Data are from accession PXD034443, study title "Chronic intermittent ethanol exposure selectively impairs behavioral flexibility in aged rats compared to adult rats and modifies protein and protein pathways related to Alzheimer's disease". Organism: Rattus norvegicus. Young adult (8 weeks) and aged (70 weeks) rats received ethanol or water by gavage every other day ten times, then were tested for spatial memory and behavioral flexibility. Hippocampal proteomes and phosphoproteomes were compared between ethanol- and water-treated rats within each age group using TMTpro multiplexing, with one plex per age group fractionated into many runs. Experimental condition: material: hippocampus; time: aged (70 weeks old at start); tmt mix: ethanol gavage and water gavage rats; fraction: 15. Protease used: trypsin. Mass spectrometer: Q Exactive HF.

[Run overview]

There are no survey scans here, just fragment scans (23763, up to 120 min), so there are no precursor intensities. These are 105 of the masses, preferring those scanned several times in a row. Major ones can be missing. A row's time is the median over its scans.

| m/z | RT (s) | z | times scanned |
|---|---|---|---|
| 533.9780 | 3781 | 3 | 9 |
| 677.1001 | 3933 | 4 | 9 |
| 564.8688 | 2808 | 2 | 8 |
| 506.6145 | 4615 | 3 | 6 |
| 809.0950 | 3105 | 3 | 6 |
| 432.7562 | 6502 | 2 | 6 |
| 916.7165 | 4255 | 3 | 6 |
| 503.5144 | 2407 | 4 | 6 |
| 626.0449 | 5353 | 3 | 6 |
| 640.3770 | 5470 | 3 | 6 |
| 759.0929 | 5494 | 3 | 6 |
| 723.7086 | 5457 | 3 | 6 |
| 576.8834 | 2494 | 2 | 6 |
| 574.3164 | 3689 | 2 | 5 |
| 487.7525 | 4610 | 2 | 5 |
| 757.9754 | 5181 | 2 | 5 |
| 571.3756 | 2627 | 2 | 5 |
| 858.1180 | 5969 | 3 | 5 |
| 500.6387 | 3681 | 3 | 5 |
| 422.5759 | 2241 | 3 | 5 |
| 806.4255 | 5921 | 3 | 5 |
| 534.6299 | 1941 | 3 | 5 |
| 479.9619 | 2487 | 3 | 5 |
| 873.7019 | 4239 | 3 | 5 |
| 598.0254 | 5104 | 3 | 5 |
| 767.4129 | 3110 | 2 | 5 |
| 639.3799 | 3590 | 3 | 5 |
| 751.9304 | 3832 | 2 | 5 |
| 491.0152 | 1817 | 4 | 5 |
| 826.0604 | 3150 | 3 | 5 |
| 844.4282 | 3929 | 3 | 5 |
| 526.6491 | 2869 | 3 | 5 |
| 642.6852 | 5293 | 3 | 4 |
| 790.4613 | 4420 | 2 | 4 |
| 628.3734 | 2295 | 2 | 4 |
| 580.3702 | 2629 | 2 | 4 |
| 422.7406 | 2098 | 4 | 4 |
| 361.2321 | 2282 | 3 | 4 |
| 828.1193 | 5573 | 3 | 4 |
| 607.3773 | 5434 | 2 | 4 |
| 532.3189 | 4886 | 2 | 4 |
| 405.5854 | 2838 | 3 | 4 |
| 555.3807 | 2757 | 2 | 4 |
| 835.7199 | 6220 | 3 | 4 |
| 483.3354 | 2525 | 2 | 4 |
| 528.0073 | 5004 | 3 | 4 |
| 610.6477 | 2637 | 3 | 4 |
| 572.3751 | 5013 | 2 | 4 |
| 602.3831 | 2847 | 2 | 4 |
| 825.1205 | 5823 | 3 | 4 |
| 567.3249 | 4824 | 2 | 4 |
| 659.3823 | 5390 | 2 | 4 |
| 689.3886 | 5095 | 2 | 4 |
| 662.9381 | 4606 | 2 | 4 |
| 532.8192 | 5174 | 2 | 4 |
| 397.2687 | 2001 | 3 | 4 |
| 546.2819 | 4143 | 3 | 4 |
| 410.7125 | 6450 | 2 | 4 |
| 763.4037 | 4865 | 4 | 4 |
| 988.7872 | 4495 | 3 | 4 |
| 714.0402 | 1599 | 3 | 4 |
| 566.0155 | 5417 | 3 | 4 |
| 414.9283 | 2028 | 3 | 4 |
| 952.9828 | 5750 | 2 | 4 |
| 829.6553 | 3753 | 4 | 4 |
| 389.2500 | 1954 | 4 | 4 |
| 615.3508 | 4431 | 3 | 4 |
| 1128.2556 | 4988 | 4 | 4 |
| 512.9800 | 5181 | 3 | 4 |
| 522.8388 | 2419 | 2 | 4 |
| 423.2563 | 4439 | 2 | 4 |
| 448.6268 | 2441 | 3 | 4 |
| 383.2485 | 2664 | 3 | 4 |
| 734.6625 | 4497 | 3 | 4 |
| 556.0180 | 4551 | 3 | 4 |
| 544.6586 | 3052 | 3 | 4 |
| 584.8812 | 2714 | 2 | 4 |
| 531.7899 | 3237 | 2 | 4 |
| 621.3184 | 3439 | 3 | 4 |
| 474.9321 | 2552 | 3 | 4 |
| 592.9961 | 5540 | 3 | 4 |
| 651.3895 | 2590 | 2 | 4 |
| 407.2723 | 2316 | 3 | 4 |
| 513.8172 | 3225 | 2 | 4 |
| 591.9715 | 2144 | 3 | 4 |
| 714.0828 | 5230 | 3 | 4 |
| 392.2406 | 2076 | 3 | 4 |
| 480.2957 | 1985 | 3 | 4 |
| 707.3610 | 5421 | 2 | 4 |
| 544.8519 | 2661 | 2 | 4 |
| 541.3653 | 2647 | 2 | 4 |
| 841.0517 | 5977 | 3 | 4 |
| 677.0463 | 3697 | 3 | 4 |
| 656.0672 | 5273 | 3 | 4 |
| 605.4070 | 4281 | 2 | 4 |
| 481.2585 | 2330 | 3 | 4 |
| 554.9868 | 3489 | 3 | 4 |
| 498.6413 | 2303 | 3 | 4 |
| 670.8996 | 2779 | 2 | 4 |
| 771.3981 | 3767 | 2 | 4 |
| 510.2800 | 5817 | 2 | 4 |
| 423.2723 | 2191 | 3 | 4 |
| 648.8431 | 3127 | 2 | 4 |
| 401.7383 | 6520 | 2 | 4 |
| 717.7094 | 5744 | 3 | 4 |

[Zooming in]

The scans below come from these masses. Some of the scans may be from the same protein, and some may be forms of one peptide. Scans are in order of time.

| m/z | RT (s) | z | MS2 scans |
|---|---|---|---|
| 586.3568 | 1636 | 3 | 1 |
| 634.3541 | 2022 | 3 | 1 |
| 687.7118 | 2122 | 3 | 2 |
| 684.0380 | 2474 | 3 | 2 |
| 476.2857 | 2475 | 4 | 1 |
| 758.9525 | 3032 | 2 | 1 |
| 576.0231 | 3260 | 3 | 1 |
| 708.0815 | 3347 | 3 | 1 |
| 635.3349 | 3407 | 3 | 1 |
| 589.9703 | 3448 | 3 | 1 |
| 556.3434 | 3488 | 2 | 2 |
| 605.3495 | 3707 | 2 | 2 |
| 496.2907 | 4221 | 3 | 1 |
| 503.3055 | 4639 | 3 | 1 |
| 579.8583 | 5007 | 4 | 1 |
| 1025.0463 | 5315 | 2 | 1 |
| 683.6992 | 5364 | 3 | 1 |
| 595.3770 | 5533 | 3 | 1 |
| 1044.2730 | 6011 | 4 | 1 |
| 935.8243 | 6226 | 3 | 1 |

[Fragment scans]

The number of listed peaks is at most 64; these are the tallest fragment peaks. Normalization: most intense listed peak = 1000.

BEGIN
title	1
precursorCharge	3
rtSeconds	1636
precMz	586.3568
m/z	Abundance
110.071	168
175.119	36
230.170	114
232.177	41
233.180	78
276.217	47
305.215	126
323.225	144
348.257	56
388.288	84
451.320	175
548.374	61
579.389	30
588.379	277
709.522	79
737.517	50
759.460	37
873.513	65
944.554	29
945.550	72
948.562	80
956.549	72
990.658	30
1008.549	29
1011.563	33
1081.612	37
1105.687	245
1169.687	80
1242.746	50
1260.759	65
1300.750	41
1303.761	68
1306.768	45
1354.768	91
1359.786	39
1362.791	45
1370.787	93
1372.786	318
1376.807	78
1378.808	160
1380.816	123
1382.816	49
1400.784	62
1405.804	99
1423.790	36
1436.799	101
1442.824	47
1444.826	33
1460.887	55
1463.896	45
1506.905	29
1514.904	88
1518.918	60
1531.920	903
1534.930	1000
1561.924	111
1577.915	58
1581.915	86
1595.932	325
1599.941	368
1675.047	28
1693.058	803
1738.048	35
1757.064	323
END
Top candidate: [TMTpro]-K[TMTpro]M[Oxidation]GIDHK[TMTpro]
Reliability: fairly confident, 90%
Annotation:
H immonium	110.07
intact tag	305.22
y1	451.32
y2	588.38
a1	709.52
b1	737.52
y5	873.51
y6-CH4SO	956.55
b4-CH4SO	990.66
b5-CH4SO	1105.69
b5	1169.69
b6-CH4SO	1242.75
parent	1757.06

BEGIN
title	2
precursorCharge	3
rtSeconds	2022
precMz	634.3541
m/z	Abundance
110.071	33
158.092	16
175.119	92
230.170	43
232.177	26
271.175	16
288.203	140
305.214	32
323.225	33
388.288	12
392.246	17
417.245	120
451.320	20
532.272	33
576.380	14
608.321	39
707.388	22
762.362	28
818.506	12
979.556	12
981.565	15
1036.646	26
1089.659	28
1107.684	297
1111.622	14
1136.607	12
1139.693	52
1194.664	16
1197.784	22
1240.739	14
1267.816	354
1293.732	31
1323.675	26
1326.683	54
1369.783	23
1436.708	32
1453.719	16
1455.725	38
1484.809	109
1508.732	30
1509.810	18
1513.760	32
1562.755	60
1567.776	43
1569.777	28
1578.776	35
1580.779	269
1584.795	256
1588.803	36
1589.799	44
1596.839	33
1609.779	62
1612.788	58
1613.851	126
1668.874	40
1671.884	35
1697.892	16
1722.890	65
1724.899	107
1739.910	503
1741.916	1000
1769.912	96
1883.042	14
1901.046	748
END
Top candidate: [TMTpro]-SSEVK[TMTpro]TEDELR
Reliability: confident, 99%
Annotation:
y1-NH3	158.09
y1	175.12
y2-NH3	271.18
y2	288.20
intact tag	305.21
b1	392.25
y3	417.25
y4	532.27
b3	608.32
b4	707.39
y6	762.36
b5	1139.69
y7	1194.66
b6	1240.74
y8	1293.73
b7	1369.78
b8	1484.81
y10	1509.81
b9	1613.85
parent	1901.05

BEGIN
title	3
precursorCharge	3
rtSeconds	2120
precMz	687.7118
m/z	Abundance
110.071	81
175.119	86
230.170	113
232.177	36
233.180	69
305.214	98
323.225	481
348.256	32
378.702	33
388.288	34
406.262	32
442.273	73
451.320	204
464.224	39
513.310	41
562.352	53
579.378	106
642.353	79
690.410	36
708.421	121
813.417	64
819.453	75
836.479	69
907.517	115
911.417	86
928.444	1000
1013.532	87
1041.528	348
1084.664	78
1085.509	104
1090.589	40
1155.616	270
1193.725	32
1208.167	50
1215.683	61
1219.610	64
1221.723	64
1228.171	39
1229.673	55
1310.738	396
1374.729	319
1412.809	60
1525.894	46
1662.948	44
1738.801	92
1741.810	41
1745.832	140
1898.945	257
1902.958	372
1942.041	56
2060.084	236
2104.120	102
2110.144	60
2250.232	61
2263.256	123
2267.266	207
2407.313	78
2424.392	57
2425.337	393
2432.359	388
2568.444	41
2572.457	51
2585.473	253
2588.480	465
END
Top candidate: [TMTpro]-HAENGDLIAQEQK[TMTpro]
Reliability: confident, 99%
Annotation:
H immonium	110.07
intact tag	305.21
b4++	378.70
b1	442.27
y1	451.32
b2	513.31
y2-NH3	562.35
y2	579.38
b3	642.35
y3-H2O	690.41
y3	708.42
b5	813.42
y4-NH3	819.45
y4	836.48
y5	907.52
b6-NH3	911.42
b6	928.44
a7	1013.53
b7	1041.53

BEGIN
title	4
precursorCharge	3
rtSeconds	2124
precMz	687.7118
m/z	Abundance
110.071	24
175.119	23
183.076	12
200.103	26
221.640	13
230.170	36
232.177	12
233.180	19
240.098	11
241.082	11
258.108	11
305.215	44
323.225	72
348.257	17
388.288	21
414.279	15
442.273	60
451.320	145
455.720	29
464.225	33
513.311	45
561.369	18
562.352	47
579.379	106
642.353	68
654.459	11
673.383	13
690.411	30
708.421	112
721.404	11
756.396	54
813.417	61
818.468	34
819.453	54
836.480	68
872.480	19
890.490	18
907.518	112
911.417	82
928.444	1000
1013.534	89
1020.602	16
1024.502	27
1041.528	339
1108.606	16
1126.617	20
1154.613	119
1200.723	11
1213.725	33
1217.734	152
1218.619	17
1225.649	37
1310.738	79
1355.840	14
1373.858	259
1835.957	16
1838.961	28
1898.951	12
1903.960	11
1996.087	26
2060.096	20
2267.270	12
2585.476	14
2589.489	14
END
The same precursor as scan 3 and at about the same time. The peaks in common include scan 3's b5, b6, b7, y1, y2, y3, y4 and y5.
Top candidate: [TMTpro]-HAENGDLIAQEQK[TMTpro]
Reliability: confident, 99%
Annotation:
H immonium	110.07
int(AQ)	200.10
b1++	221.64
int(QE-H2O)	240.10
int(QE)	258.11
intact tag	305.22
a1	414.28
b1	442.27
y1	451.32
b6-H2O++	455.72
b2	513.31
y2-H2O	561.37
y2-NH3	562.35
y2	579.38
b3	642.35
y3-H2O	690.41
y3	708.42
b4	756.40
b5	813.42
y4-H2O	818.47
y4-NH3	819.45
y4	836.48
y5-NH3	890.49
y5	907.52
b6-NH3	911.42
b6	928.44
a7	1013.53
y6	1020.60
b7-NH3	1024.50
b7	1041.53
a8	1126.62
b8	1154.61
b9	1225.65

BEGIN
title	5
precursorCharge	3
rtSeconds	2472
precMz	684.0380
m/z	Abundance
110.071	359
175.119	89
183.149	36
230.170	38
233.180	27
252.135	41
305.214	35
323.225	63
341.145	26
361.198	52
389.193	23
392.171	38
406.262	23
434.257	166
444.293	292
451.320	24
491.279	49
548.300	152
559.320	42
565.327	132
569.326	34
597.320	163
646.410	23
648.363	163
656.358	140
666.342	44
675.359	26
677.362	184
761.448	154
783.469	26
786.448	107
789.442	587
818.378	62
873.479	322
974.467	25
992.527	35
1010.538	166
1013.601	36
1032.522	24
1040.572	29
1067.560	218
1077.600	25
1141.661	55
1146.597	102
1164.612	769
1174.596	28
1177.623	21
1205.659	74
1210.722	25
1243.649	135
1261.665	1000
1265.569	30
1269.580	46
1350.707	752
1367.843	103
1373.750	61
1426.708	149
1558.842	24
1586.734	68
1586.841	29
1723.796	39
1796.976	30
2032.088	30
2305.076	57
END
Top candidate: [TMTpro]-EGGQLPPGHSVQDGVLR
Reliability: confident, 99%
Annotation:
H immonium	110.07
y1	175.12
int(PPG)	252.14
intact tag	305.21
int(PPGH)	389.19
a1	406.26
b1	434.26
y4	444.29
b2	491.28
b3	548.30
y5	559.32
a5	761.45
y7	786.45
b5	789.44
y8	873.48
y9-H2O	992.53
y9	1010.54
b8	1040.57
y10	1067.56
y11-H2O	1146.60
y11	1164.61
b9	1177.62
y12-H2O	1243.65
y12	1261.67

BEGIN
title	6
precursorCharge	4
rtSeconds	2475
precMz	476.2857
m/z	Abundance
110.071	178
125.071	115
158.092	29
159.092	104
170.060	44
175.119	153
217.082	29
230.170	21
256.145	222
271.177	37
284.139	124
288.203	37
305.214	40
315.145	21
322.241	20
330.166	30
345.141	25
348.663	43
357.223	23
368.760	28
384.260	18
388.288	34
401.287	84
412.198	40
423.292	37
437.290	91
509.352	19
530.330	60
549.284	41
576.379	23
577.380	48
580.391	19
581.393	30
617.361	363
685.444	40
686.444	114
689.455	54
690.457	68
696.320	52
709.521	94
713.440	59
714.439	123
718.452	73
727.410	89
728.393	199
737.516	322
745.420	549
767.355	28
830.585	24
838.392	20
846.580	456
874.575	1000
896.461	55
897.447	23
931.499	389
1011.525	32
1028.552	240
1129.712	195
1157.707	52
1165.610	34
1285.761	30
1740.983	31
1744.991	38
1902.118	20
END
Top candidate: [TMTpro]-K[TMTpro]HPWQSELLR
Reliability: confident, 99%
Annotation:
H immonium	110.07
y1-NH3	158.09
W immonium	159.09
y1	175.12
int(SE)	217.08
int(PW-CO)	256.15
y2-NH3	271.18
int(PW)	284.14
y2	288.20
intact tag	305.21
int(WQ)	315.15
int(SEL)	330.17
int(QSE)	345.14
y3-NH3	384.26
y3	401.29
int(PWQ)	412.20
y4	530.33
y5	617.36
a1	709.52
y6-H2O	727.41
y6-NH3	728.39
b1	737.52
y6	745.42
a2	846.58
b2	874.58
y7	931.50
y8-NH3	1011.53
y8	1028.55
a4	1129.71
b4	1157.71
y9	1165.61
b5	1285.76
parent	1902.12

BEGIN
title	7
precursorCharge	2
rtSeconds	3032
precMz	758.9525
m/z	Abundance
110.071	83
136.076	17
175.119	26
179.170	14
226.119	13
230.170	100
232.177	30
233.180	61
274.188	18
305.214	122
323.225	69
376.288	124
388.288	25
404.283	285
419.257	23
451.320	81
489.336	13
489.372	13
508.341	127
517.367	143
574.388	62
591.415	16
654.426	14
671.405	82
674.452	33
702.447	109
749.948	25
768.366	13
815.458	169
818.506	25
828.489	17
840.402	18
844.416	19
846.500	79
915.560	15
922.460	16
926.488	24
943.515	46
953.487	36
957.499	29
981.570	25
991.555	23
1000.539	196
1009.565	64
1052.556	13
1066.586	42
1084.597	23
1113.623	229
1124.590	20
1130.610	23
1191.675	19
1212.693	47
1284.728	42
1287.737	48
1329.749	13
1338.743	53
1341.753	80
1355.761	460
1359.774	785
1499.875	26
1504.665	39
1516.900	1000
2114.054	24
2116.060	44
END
Top candidate: [TMTpro]-VLGQGSYGK[TMTpro]
Reliability: confident, 99%
Annotation:
Y immonium	136.08
intact tag	305.21
a1	376.29
b1	404.28
y1	451.32
a2	489.37
y2	508.34
b2	517.37
b3	574.39
y3	671.41
a4	674.45
b4	702.45
parent-H2O++	749.95
y5	815.46
a6	818.51
b6-H2O	828.49
b6	846.50
y6-NH3	926.49
y6	943.52
a7	981.57
b7-H2O	991.56
y7	1000.54
b7	1009.57
b8	1066.59
y8	1113.62
parent	1516.90

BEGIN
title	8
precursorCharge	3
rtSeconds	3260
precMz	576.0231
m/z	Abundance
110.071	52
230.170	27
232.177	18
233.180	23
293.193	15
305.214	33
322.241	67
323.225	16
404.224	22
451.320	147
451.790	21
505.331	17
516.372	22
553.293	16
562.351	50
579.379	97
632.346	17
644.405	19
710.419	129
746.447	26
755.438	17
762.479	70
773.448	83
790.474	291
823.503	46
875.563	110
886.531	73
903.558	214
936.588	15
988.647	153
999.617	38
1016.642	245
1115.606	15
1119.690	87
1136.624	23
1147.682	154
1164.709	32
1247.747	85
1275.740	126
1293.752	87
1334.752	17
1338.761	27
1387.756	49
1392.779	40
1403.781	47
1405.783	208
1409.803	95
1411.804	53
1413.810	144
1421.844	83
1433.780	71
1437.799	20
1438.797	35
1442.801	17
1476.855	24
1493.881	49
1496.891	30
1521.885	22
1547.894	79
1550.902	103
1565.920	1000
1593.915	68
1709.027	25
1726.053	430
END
Top candidate: [TMTpro]-RVTEIIMQK[TMTpro]
Reliability: confident, 99%
Annotation:
intact tag	305.21
y1	451.32
y2-NH3	562.35
y2	579.38
b3-NH3	644.41
y3	710.42
a4	762.48
b4-NH3	773.45
b4	790.47
y4	823.50
a5	875.56
b5-NH3	886.53
b5	903.56
y5	936.59
a6	988.65
b6-NH3	999.62
b6	1016.64
a7	1119.69
b7	1147.68
a8	1247.75
b8	1275.74
parent	1726.05

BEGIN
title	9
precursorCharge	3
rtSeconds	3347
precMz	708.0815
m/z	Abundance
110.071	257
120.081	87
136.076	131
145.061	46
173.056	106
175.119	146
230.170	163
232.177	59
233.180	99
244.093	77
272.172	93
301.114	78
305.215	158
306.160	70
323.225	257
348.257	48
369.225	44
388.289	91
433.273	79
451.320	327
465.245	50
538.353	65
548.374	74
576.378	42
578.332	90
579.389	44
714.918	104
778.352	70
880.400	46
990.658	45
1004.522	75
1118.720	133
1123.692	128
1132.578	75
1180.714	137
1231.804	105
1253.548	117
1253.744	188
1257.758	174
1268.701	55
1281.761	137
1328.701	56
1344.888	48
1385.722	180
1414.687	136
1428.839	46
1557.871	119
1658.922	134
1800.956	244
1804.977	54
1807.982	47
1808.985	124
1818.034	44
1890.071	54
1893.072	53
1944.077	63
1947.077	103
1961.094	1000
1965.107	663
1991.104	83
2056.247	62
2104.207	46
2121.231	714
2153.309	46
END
Top candidate: [TMTpro]-K[TMTpro]GPVQLIQQSEMR
Reliability: fairly confident, 90%
Annotation:
y1	175.12
intact tag	305.22
y2	306.16
y6	778.35
b4	990.66
y8	1004.52
b5	1118.72
y9	1132.58
b6	1231.80
y11	1328.70
b7	1344.89
y12	1385.72

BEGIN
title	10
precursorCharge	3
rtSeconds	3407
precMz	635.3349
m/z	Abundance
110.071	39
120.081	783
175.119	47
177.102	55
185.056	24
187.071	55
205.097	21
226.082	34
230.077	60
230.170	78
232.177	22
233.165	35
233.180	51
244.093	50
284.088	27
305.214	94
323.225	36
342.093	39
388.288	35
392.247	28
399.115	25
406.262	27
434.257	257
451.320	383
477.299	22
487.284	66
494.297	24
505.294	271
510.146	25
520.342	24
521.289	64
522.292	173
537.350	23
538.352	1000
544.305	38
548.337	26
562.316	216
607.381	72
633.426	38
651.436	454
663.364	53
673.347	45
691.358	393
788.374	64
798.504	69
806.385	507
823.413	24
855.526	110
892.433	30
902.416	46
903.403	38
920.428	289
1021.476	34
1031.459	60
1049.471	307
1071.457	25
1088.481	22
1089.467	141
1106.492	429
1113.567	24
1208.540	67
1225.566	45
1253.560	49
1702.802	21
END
Top candidate: [TMTpro]-EAGEDNEGFLSK[TMTpro]
Reliability: confident, 99%
Annotation:
F immonium	120.08
int(GF-CO)	177.10
int(GE)	187.07
int(GF)	205.10
int(NE-H2O)	226.08
int(DN)	230.08
int(NE)	244.09
intact tag	305.21
a1	406.26
b1	434.26
y1	451.32
a2	477.30
b2-H2O	487.28
b2	505.29
y2-H2O	520.34
y2	538.35
b3-H2O	544.31
b3	562.32
y3-H2O	633.43
y3	651.44
a4	663.36
b4-H2O	673.35
b4	691.36
b5-H2O	788.37
y4	798.50
b5	806.39
y5	855.53
a6	892.43
b6-H2O	902.42
b6-NH3	903.40
b6	920.43
a7	1021.48
b7-H2O	1031.46
b7	1049.47
b8-H2O	1088.48
b8-NH3	1089.47
b8	1106.49
a9	1225.57
b9	1253.56

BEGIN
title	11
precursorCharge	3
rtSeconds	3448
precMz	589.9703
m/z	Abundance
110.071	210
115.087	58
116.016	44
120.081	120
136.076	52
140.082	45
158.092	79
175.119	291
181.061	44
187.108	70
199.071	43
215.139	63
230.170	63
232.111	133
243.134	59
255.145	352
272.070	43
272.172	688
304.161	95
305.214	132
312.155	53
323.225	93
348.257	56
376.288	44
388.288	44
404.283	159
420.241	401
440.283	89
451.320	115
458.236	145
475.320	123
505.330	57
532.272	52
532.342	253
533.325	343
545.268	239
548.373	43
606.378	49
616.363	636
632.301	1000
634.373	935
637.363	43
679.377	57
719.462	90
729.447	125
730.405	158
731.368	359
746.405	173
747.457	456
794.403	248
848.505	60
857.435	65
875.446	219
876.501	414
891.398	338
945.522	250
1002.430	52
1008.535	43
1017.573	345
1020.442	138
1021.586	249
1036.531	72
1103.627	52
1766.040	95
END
Top candidate: [TMTpro]-DITLEC[Carbamidomethyl]VSSGEPR with an M+1 precursor
Reliability: confident, 99%
Annotation:
y1-NH3	158.09
y1	175.12
int(VS)	187.11
int(IT)	215.14
int(LE)	243.13
y2-NH3	255.15
y2	272.17
intact tag	305.21
b1	420.24
y4	458.24
a2	505.33
b2	533.33
y5	545.27
a3	606.38
b3-H2O	616.36
y6	632.30
b3	634.37
a4	719.46
b4-H2O	729.45
y7	731.37
b4	747.46
a5	848.51
b5	876.50
y8	891.40
y9-H2O	1002.43
a6	1008.54
y9	1020.44
b6	1036.53

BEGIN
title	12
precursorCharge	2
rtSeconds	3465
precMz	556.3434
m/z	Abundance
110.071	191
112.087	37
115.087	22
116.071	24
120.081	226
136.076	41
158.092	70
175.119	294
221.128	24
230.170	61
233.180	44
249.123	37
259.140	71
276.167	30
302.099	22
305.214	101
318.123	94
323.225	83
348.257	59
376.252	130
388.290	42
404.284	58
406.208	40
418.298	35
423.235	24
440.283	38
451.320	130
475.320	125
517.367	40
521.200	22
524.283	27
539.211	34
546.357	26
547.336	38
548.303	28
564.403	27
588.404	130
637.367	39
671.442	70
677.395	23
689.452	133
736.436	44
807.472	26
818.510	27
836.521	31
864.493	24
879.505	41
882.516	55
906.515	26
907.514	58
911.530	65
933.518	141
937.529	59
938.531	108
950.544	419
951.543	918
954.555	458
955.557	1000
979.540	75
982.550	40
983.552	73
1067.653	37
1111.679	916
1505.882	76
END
Top candidate: [TMTpro]-AVLTFTR
Reliability: confident, 99%
Annotation:
R-NH3 immonium	112.09
F immonium	120.08
y1-NH3	158.09
y1	175.12
y2-NH3	259.14
y2	276.17
intact tag	305.21
a1	348.26
b1	376.25
y3-NH3	406.21
y3	423.24
b2	475.32
y4	524.28
parent-H2O++	547.34
b3	588.40
y5	637.37
b4-H2O	671.44
b4	689.45
y6	736.44
b5-H2O	818.51
b5	836.52
parent	1111.68

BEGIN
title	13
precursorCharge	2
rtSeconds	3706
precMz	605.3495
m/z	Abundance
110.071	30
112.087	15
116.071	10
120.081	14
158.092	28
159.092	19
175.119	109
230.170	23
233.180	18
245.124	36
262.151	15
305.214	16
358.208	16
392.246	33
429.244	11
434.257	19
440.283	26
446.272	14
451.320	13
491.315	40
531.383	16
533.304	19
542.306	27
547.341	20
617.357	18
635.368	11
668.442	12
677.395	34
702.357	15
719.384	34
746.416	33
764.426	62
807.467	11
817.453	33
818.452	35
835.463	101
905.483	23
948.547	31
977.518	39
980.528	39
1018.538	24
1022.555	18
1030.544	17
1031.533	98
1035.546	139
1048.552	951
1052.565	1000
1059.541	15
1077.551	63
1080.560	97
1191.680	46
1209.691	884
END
Top candidate: [TMTpro]-SVWSALSR
Reliability: confident, 99%
Annotation:
R-NH3 immonium	112.09
y1-NH3	158.09
W immonium	159.09
y1	175.12
y2-NH3	245.12
y2	262.15
intact tag	305.21
y3-NH3	358.21
b1	392.25
y4-NH3	429.24
y4	446.27
b2	491.32
y5	533.30
b3	677.40
y6-NH3	702.36
y6	719.38
b4-H2O	746.42
b4	764.43
a5	807.47
b5-H2O	817.45
y7	818.45
b5	835.46
b6	948.55
parent	1209.69

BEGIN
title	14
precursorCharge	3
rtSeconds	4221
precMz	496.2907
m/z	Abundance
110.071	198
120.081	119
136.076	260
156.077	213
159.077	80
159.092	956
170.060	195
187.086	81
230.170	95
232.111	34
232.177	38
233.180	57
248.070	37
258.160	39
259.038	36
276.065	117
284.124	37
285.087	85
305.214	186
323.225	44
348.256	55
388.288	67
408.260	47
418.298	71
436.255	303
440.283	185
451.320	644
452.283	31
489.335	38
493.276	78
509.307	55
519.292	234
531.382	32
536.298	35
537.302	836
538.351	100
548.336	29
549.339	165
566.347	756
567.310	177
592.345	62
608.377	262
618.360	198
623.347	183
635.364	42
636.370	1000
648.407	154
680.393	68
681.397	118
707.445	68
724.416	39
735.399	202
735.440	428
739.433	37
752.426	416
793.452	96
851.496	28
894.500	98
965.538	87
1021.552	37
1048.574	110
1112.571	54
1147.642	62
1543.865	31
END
Top candidate: [TMTpro]-MTVVWDK[TMTpro]
Reliability: confident, 99%
Annotation:
W immonium	159.09
intact tag	305.21
a1	408.26
b1	436.26
y1	451.32
a2	509.31
b2-H2O	519.29
b2	537.30
y2-H2O	548.34
y2	566.35
a3	608.38
b3-H2O	618.36
b3	636.37
a4	707.45
y3-NH3	735.40
b4	735.44
y3	752.43
y4	851.50

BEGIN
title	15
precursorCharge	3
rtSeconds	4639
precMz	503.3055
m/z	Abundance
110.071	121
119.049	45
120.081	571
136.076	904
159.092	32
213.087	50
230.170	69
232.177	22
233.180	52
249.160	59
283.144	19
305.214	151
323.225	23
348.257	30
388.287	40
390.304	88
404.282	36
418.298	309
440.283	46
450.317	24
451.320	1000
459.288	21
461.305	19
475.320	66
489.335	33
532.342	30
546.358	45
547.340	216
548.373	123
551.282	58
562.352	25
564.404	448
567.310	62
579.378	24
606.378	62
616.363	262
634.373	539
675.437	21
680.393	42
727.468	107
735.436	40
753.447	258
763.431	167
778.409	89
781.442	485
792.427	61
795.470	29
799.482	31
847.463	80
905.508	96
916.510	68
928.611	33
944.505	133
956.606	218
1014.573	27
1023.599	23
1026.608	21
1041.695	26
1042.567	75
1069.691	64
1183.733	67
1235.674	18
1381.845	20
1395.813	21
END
Top candidate: [TMTpro]-LESFYIK[TMTpro]
Reliability: confident, 98%
Annotation:
F immonium	120.08
Y immonium	136.08
intact tag	305.21
a1	390.30
b1	418.30
y1	451.32
b2	547.34
y2	564.40
a3	606.38
b3-H2O	616.36
b3	634.37
y3	727.47
a4	753.45
b4-H2O	763.43
b4	781.44
a5	916.51
b5	944.51

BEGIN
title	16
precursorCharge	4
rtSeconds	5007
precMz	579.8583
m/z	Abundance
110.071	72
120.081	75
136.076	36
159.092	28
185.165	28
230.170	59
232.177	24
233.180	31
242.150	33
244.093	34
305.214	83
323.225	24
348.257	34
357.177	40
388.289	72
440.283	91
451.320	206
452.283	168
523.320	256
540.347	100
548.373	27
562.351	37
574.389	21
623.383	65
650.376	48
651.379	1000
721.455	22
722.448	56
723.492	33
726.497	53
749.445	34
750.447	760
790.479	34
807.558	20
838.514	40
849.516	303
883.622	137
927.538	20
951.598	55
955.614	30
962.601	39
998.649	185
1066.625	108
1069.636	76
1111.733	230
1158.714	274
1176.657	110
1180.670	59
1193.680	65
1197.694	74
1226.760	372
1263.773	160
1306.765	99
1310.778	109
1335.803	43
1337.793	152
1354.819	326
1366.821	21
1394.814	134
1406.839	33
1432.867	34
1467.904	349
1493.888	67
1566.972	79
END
Top candidate: [TMTpro]-FAQVVLQDLDK[TMTpro]K[TMTpro]
Reliability: confident, 99%
Annotation:
F immonium	120.08
int(LQ)	242.15
int(QD)	244.09
intact tag	305.21
int(LQD)	357.18
int(QVVL)	440.28
y1	451.32
b1	452.28
b2	523.32
a3	623.38
b3	651.38
a4	722.45
b4	750.45
b5	849.52
y2	883.62
b6	962.60
y3	998.65
y4	1111.73
parent++	1158.71
y5	1226.76
y6-NH3	1337.79
y6	1354.82
y7	1467.90
y8	1566.97

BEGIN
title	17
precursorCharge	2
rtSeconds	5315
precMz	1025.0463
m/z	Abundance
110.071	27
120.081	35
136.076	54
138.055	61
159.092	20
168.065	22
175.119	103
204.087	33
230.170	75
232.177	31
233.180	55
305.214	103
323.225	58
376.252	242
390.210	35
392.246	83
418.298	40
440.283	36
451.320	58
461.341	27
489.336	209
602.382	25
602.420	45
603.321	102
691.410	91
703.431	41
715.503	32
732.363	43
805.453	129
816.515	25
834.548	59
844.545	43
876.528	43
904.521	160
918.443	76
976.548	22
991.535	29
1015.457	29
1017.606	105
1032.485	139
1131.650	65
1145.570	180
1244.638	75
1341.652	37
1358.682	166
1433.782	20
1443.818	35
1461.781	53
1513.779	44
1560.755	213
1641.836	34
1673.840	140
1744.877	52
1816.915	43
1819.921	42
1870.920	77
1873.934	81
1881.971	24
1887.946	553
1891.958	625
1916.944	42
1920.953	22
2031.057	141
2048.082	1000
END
Top candidate: [TMTpro]-AIW[Oxidation]NVINWENVSQR
Reliability: fairly confident, 90%
Annotation:
W immonium	159.09
y1	175.12
intact tag	305.21
b1	376.25
y3	390.21
a2	461.34
b2	489.34
y5	603.32
b3	691.41
y6	732.36
b4	805.45
a5	876.53
b5	904.52
y7	918.44
y8-NH3	1015.46
b6	1017.61
y8	1032.49
b7	1131.65
y9	1145.57
y10	1244.64
y11-NH3	1341.65
y11	1358.68
y12	1560.76
y13	1673.84

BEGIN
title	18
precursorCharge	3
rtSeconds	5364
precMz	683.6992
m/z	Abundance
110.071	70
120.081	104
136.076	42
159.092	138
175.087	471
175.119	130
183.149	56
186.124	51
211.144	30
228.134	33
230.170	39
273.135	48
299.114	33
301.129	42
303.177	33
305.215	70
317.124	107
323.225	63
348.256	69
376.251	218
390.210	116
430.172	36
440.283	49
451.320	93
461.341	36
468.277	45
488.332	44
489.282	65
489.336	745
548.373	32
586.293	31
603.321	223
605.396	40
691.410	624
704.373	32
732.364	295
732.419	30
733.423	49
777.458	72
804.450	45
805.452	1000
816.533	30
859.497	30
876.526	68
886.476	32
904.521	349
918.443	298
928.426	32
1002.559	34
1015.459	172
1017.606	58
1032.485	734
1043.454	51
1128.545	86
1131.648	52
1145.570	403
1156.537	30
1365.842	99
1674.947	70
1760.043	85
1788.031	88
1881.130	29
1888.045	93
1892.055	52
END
The same neutral mass as scan 17, in a different charge state. The peaks in common include scan 17's b7, y1, y3, y5, y6, y7, y8 and y9.
Top candidate: [TMTpro]-AIW[Oxidation]NVINWENVSQR
Reliability: fairly confident, 90%
Annotation:
W immonium	159.09
y1	175.12
int(IN)	228.13
int(NW-CO)	273.14
int(NW)	301.13
y2	303.18
intact tag	305.22
int(W[Oxidation]N)	317.12
a1	348.26
b1	376.25
y3	390.21
int(NWE)	430.17
a2	461.34
y4	489.28
b2	489.34
y5-NH3	586.29
y5	603.32
b3	691.41
y6	732.36
a4	777.46
b4	805.45
a5	876.53
b5	904.52
y7	918.44
y8-NH3	1015.46
b6	1017.61
y8	1032.49
y9-NH3	1128.55
b7	1131.65
y9	1145.57

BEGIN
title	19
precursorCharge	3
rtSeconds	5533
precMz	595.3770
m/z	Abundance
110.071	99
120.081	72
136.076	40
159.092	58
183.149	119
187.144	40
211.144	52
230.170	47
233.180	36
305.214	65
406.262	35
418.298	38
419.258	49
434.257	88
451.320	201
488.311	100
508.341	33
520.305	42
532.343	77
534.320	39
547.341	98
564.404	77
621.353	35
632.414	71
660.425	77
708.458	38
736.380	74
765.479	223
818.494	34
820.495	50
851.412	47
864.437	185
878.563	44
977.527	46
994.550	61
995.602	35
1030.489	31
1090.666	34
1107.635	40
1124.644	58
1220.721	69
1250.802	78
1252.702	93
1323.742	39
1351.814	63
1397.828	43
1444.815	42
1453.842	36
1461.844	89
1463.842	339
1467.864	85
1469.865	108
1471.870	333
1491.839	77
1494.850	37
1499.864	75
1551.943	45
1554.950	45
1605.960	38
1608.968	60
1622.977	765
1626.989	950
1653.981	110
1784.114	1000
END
Top candidate: [TMTpro]-TQPILDILLK[TMTpro] with a sodium ion in place of a proton (+21.982 Da); the site is not settled
Reliability: tentative, 40%
Annotation:
intact tag	305.21
b1	406.26
y1	451.32
b2	534.32
y2	564.40
b6-NH3	977.53
b6	994.55
b7	1107.64
b8	1220.72
y8	1250.80
parent	1784.11

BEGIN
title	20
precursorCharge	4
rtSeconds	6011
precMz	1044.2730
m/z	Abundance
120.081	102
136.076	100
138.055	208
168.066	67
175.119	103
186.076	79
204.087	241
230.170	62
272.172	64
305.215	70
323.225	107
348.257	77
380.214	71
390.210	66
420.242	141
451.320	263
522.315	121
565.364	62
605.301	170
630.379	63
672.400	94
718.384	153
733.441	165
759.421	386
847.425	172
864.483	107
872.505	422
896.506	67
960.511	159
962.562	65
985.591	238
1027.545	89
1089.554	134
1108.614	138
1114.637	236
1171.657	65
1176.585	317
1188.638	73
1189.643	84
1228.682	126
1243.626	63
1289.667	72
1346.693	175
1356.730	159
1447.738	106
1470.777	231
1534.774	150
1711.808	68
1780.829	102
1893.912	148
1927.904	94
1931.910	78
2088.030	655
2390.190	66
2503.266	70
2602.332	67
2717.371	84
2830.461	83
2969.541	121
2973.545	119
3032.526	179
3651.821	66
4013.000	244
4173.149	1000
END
Top candidate: [TMTpro]-DPLELLEGGGQGAGGAQADVGSQDLSTGLSELEINTSQR
Reliability: confident, 98%
Annotation:
y1	175.12
intact tag	305.22
y3	390.21
b1	420.24
y5	605.30
b3	630.38
y6	718.38
b4	759.42
y7	847.43
b5	872.51
y8	960.51
b6	985.59
y9	1089.55
b7	1114.64
b8	1171.66
y10	1176.59
b9	1228.68
y11	1289.67
y12	1346.69
y13	1447.74
b12	1470.78
y14	1534.77

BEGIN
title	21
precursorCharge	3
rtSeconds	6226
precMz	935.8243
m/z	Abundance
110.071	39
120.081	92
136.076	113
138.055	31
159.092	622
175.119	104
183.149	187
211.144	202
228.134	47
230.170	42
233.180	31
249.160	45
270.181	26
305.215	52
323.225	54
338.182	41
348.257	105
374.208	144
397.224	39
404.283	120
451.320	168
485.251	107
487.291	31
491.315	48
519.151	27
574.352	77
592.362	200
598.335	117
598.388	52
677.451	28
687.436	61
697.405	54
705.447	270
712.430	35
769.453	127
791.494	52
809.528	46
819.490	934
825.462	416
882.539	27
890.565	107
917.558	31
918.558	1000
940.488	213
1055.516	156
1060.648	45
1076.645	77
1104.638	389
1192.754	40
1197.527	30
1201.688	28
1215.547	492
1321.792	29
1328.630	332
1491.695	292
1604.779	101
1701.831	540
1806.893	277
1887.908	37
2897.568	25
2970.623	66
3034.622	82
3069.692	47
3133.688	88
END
Top candidate: [TMTpro]-VSTLNVWPLYIC[Carbamidomethyl]DDGAVIFYR
Reliability: confident, 99%
Annotation:
F immonium	120.08
Y immonium	136.08
W immonium	159.09
y1	175.12
int(PL-CO)	183.15
int(PL)	211.14
int(LN)	228.13
intact tag	305.22
y2	338.18
int(PLY)	374.21
int(WPL)	397.22
b1	404.28
y3	485.25
int(PLYI)	487.29
b2	491.32
b3-H2O	574.35
b3	592.36
y4	598.34
a4	677.45
b4-H2O	687.44
y5	697.41
b4	705.45
a5	791.49
b5	819.49
y7	825.46
a6	890.57
b6	918.56
y8	940.49
y9	1055.52
a7	1076.65
b7	1104.64
y10-H2O	1197.53
b8	1201.69
y10	1215.55
y11	1328.63
y12	1491.70
y13	1604.78
y14	1701.83
y15	1887.91

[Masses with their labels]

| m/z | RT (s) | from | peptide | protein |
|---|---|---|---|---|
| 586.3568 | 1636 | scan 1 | [TMTpro]-K[TMTpro]M[Oxidation]GIDHK[TMTpro] | Rtcb |
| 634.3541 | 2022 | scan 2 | [TMTpro]-SSEVK[TMTpro]TEDELR | Auh |
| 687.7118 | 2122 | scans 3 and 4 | [TMTpro]-HAENGDLIAQEQK[TMTpro] | Crmp1 |
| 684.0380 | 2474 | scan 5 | [TMTpro]-EGGQLPPGHSVQDGVLR | Hspg2 |
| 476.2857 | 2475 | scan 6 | [TMTpro]-K[TMTpro]HPWQSELLR | Kctd16 |
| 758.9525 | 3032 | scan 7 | [TMTpro]-VLGQGSYGK[TMTpro] | a variant or close relative of Rps6ka1 |
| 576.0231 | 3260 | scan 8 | [TMTpro]-RVTEIIMQK[TMTpro] | Kif21a |
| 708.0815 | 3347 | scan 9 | [TMTpro]-K[TMTpro]GPVQLIQQSEMR | Kctd16 |
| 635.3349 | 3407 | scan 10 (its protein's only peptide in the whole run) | [TMTpro]-EAGEDNEGFLSK[TMTpro] | Dnaja3 (rests on one peptide) |
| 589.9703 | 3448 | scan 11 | [TMTpro]-DITLEC[Carbamidomethyl]VSSGEPR with an M+1 precursor | Hspg2 |
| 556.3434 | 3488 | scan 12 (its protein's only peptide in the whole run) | [TMTpro]-AVLTFTR | Slc7a2 (rests on one peptide) |
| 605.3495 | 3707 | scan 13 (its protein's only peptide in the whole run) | [TMTpro]-SVWSALSR | Ndufaf2 (rests on one peptide) |
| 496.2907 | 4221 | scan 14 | [TMTpro]-MTVVWDK[TMTpro] | Crmp1 |
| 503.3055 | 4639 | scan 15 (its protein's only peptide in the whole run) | [TMTpro]-LESFYIK[TMTpro] | Hexb (rests on one peptide) |
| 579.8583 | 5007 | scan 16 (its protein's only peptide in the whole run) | [TMTpro]-FAQVVLQDLDK[TMTpro]K[TMTpro] | Hspa14 (rests on one peptide) |
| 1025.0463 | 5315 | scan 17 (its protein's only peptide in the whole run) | [TMTpro]-AIW[Oxidation]NVINWENVSQR | Sod2 (rests on one peptide) |
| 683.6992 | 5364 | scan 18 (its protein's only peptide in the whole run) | [TMTpro]-AIW[Oxidation]NVINWENVSQR | Sod2 (rests on one peptide) |
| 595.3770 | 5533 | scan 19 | [TMTpro]-TQPILDILLK[TMTpro], carrying a sodium ion in place of a proton (+21.982 Da) at an undetermined site (only a guess) | Cab39, if the peptide is right |
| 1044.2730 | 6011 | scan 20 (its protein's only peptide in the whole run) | [TMTpro]-DPLELLEGGGQGAGGAQADVGSQDLSTGLSELEINTSQR | Ppm1f (rests on one peptide) |
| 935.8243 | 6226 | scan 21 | [TMTpro]-VSTLNVWPLYIC[Carbamidomethyl]DDGAVIFYR | Usp47 |

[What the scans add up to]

- Scans 3, 4 and 14: 2 peptides of Dihydropyrimidinase-related protein 1 (Crmp1, Q62950). These scans cover residues 198-210 and 362-368 of its 572 residues.
- Scans 5 and 11: 2 peptides of Heparan sulfate proteoglycan 2 (Hspg2, F1LTJ5). These scans cover residues 3142-3154 and 3448-3464 of its 4408 residues.
- Scans 6 and 9: 2 peptides of Potassium channel tetramerization domain containing 16 (Kctd16, A0ABK0M5I7). These scans cover residues 347-359 and 414-423 of its 427 residues.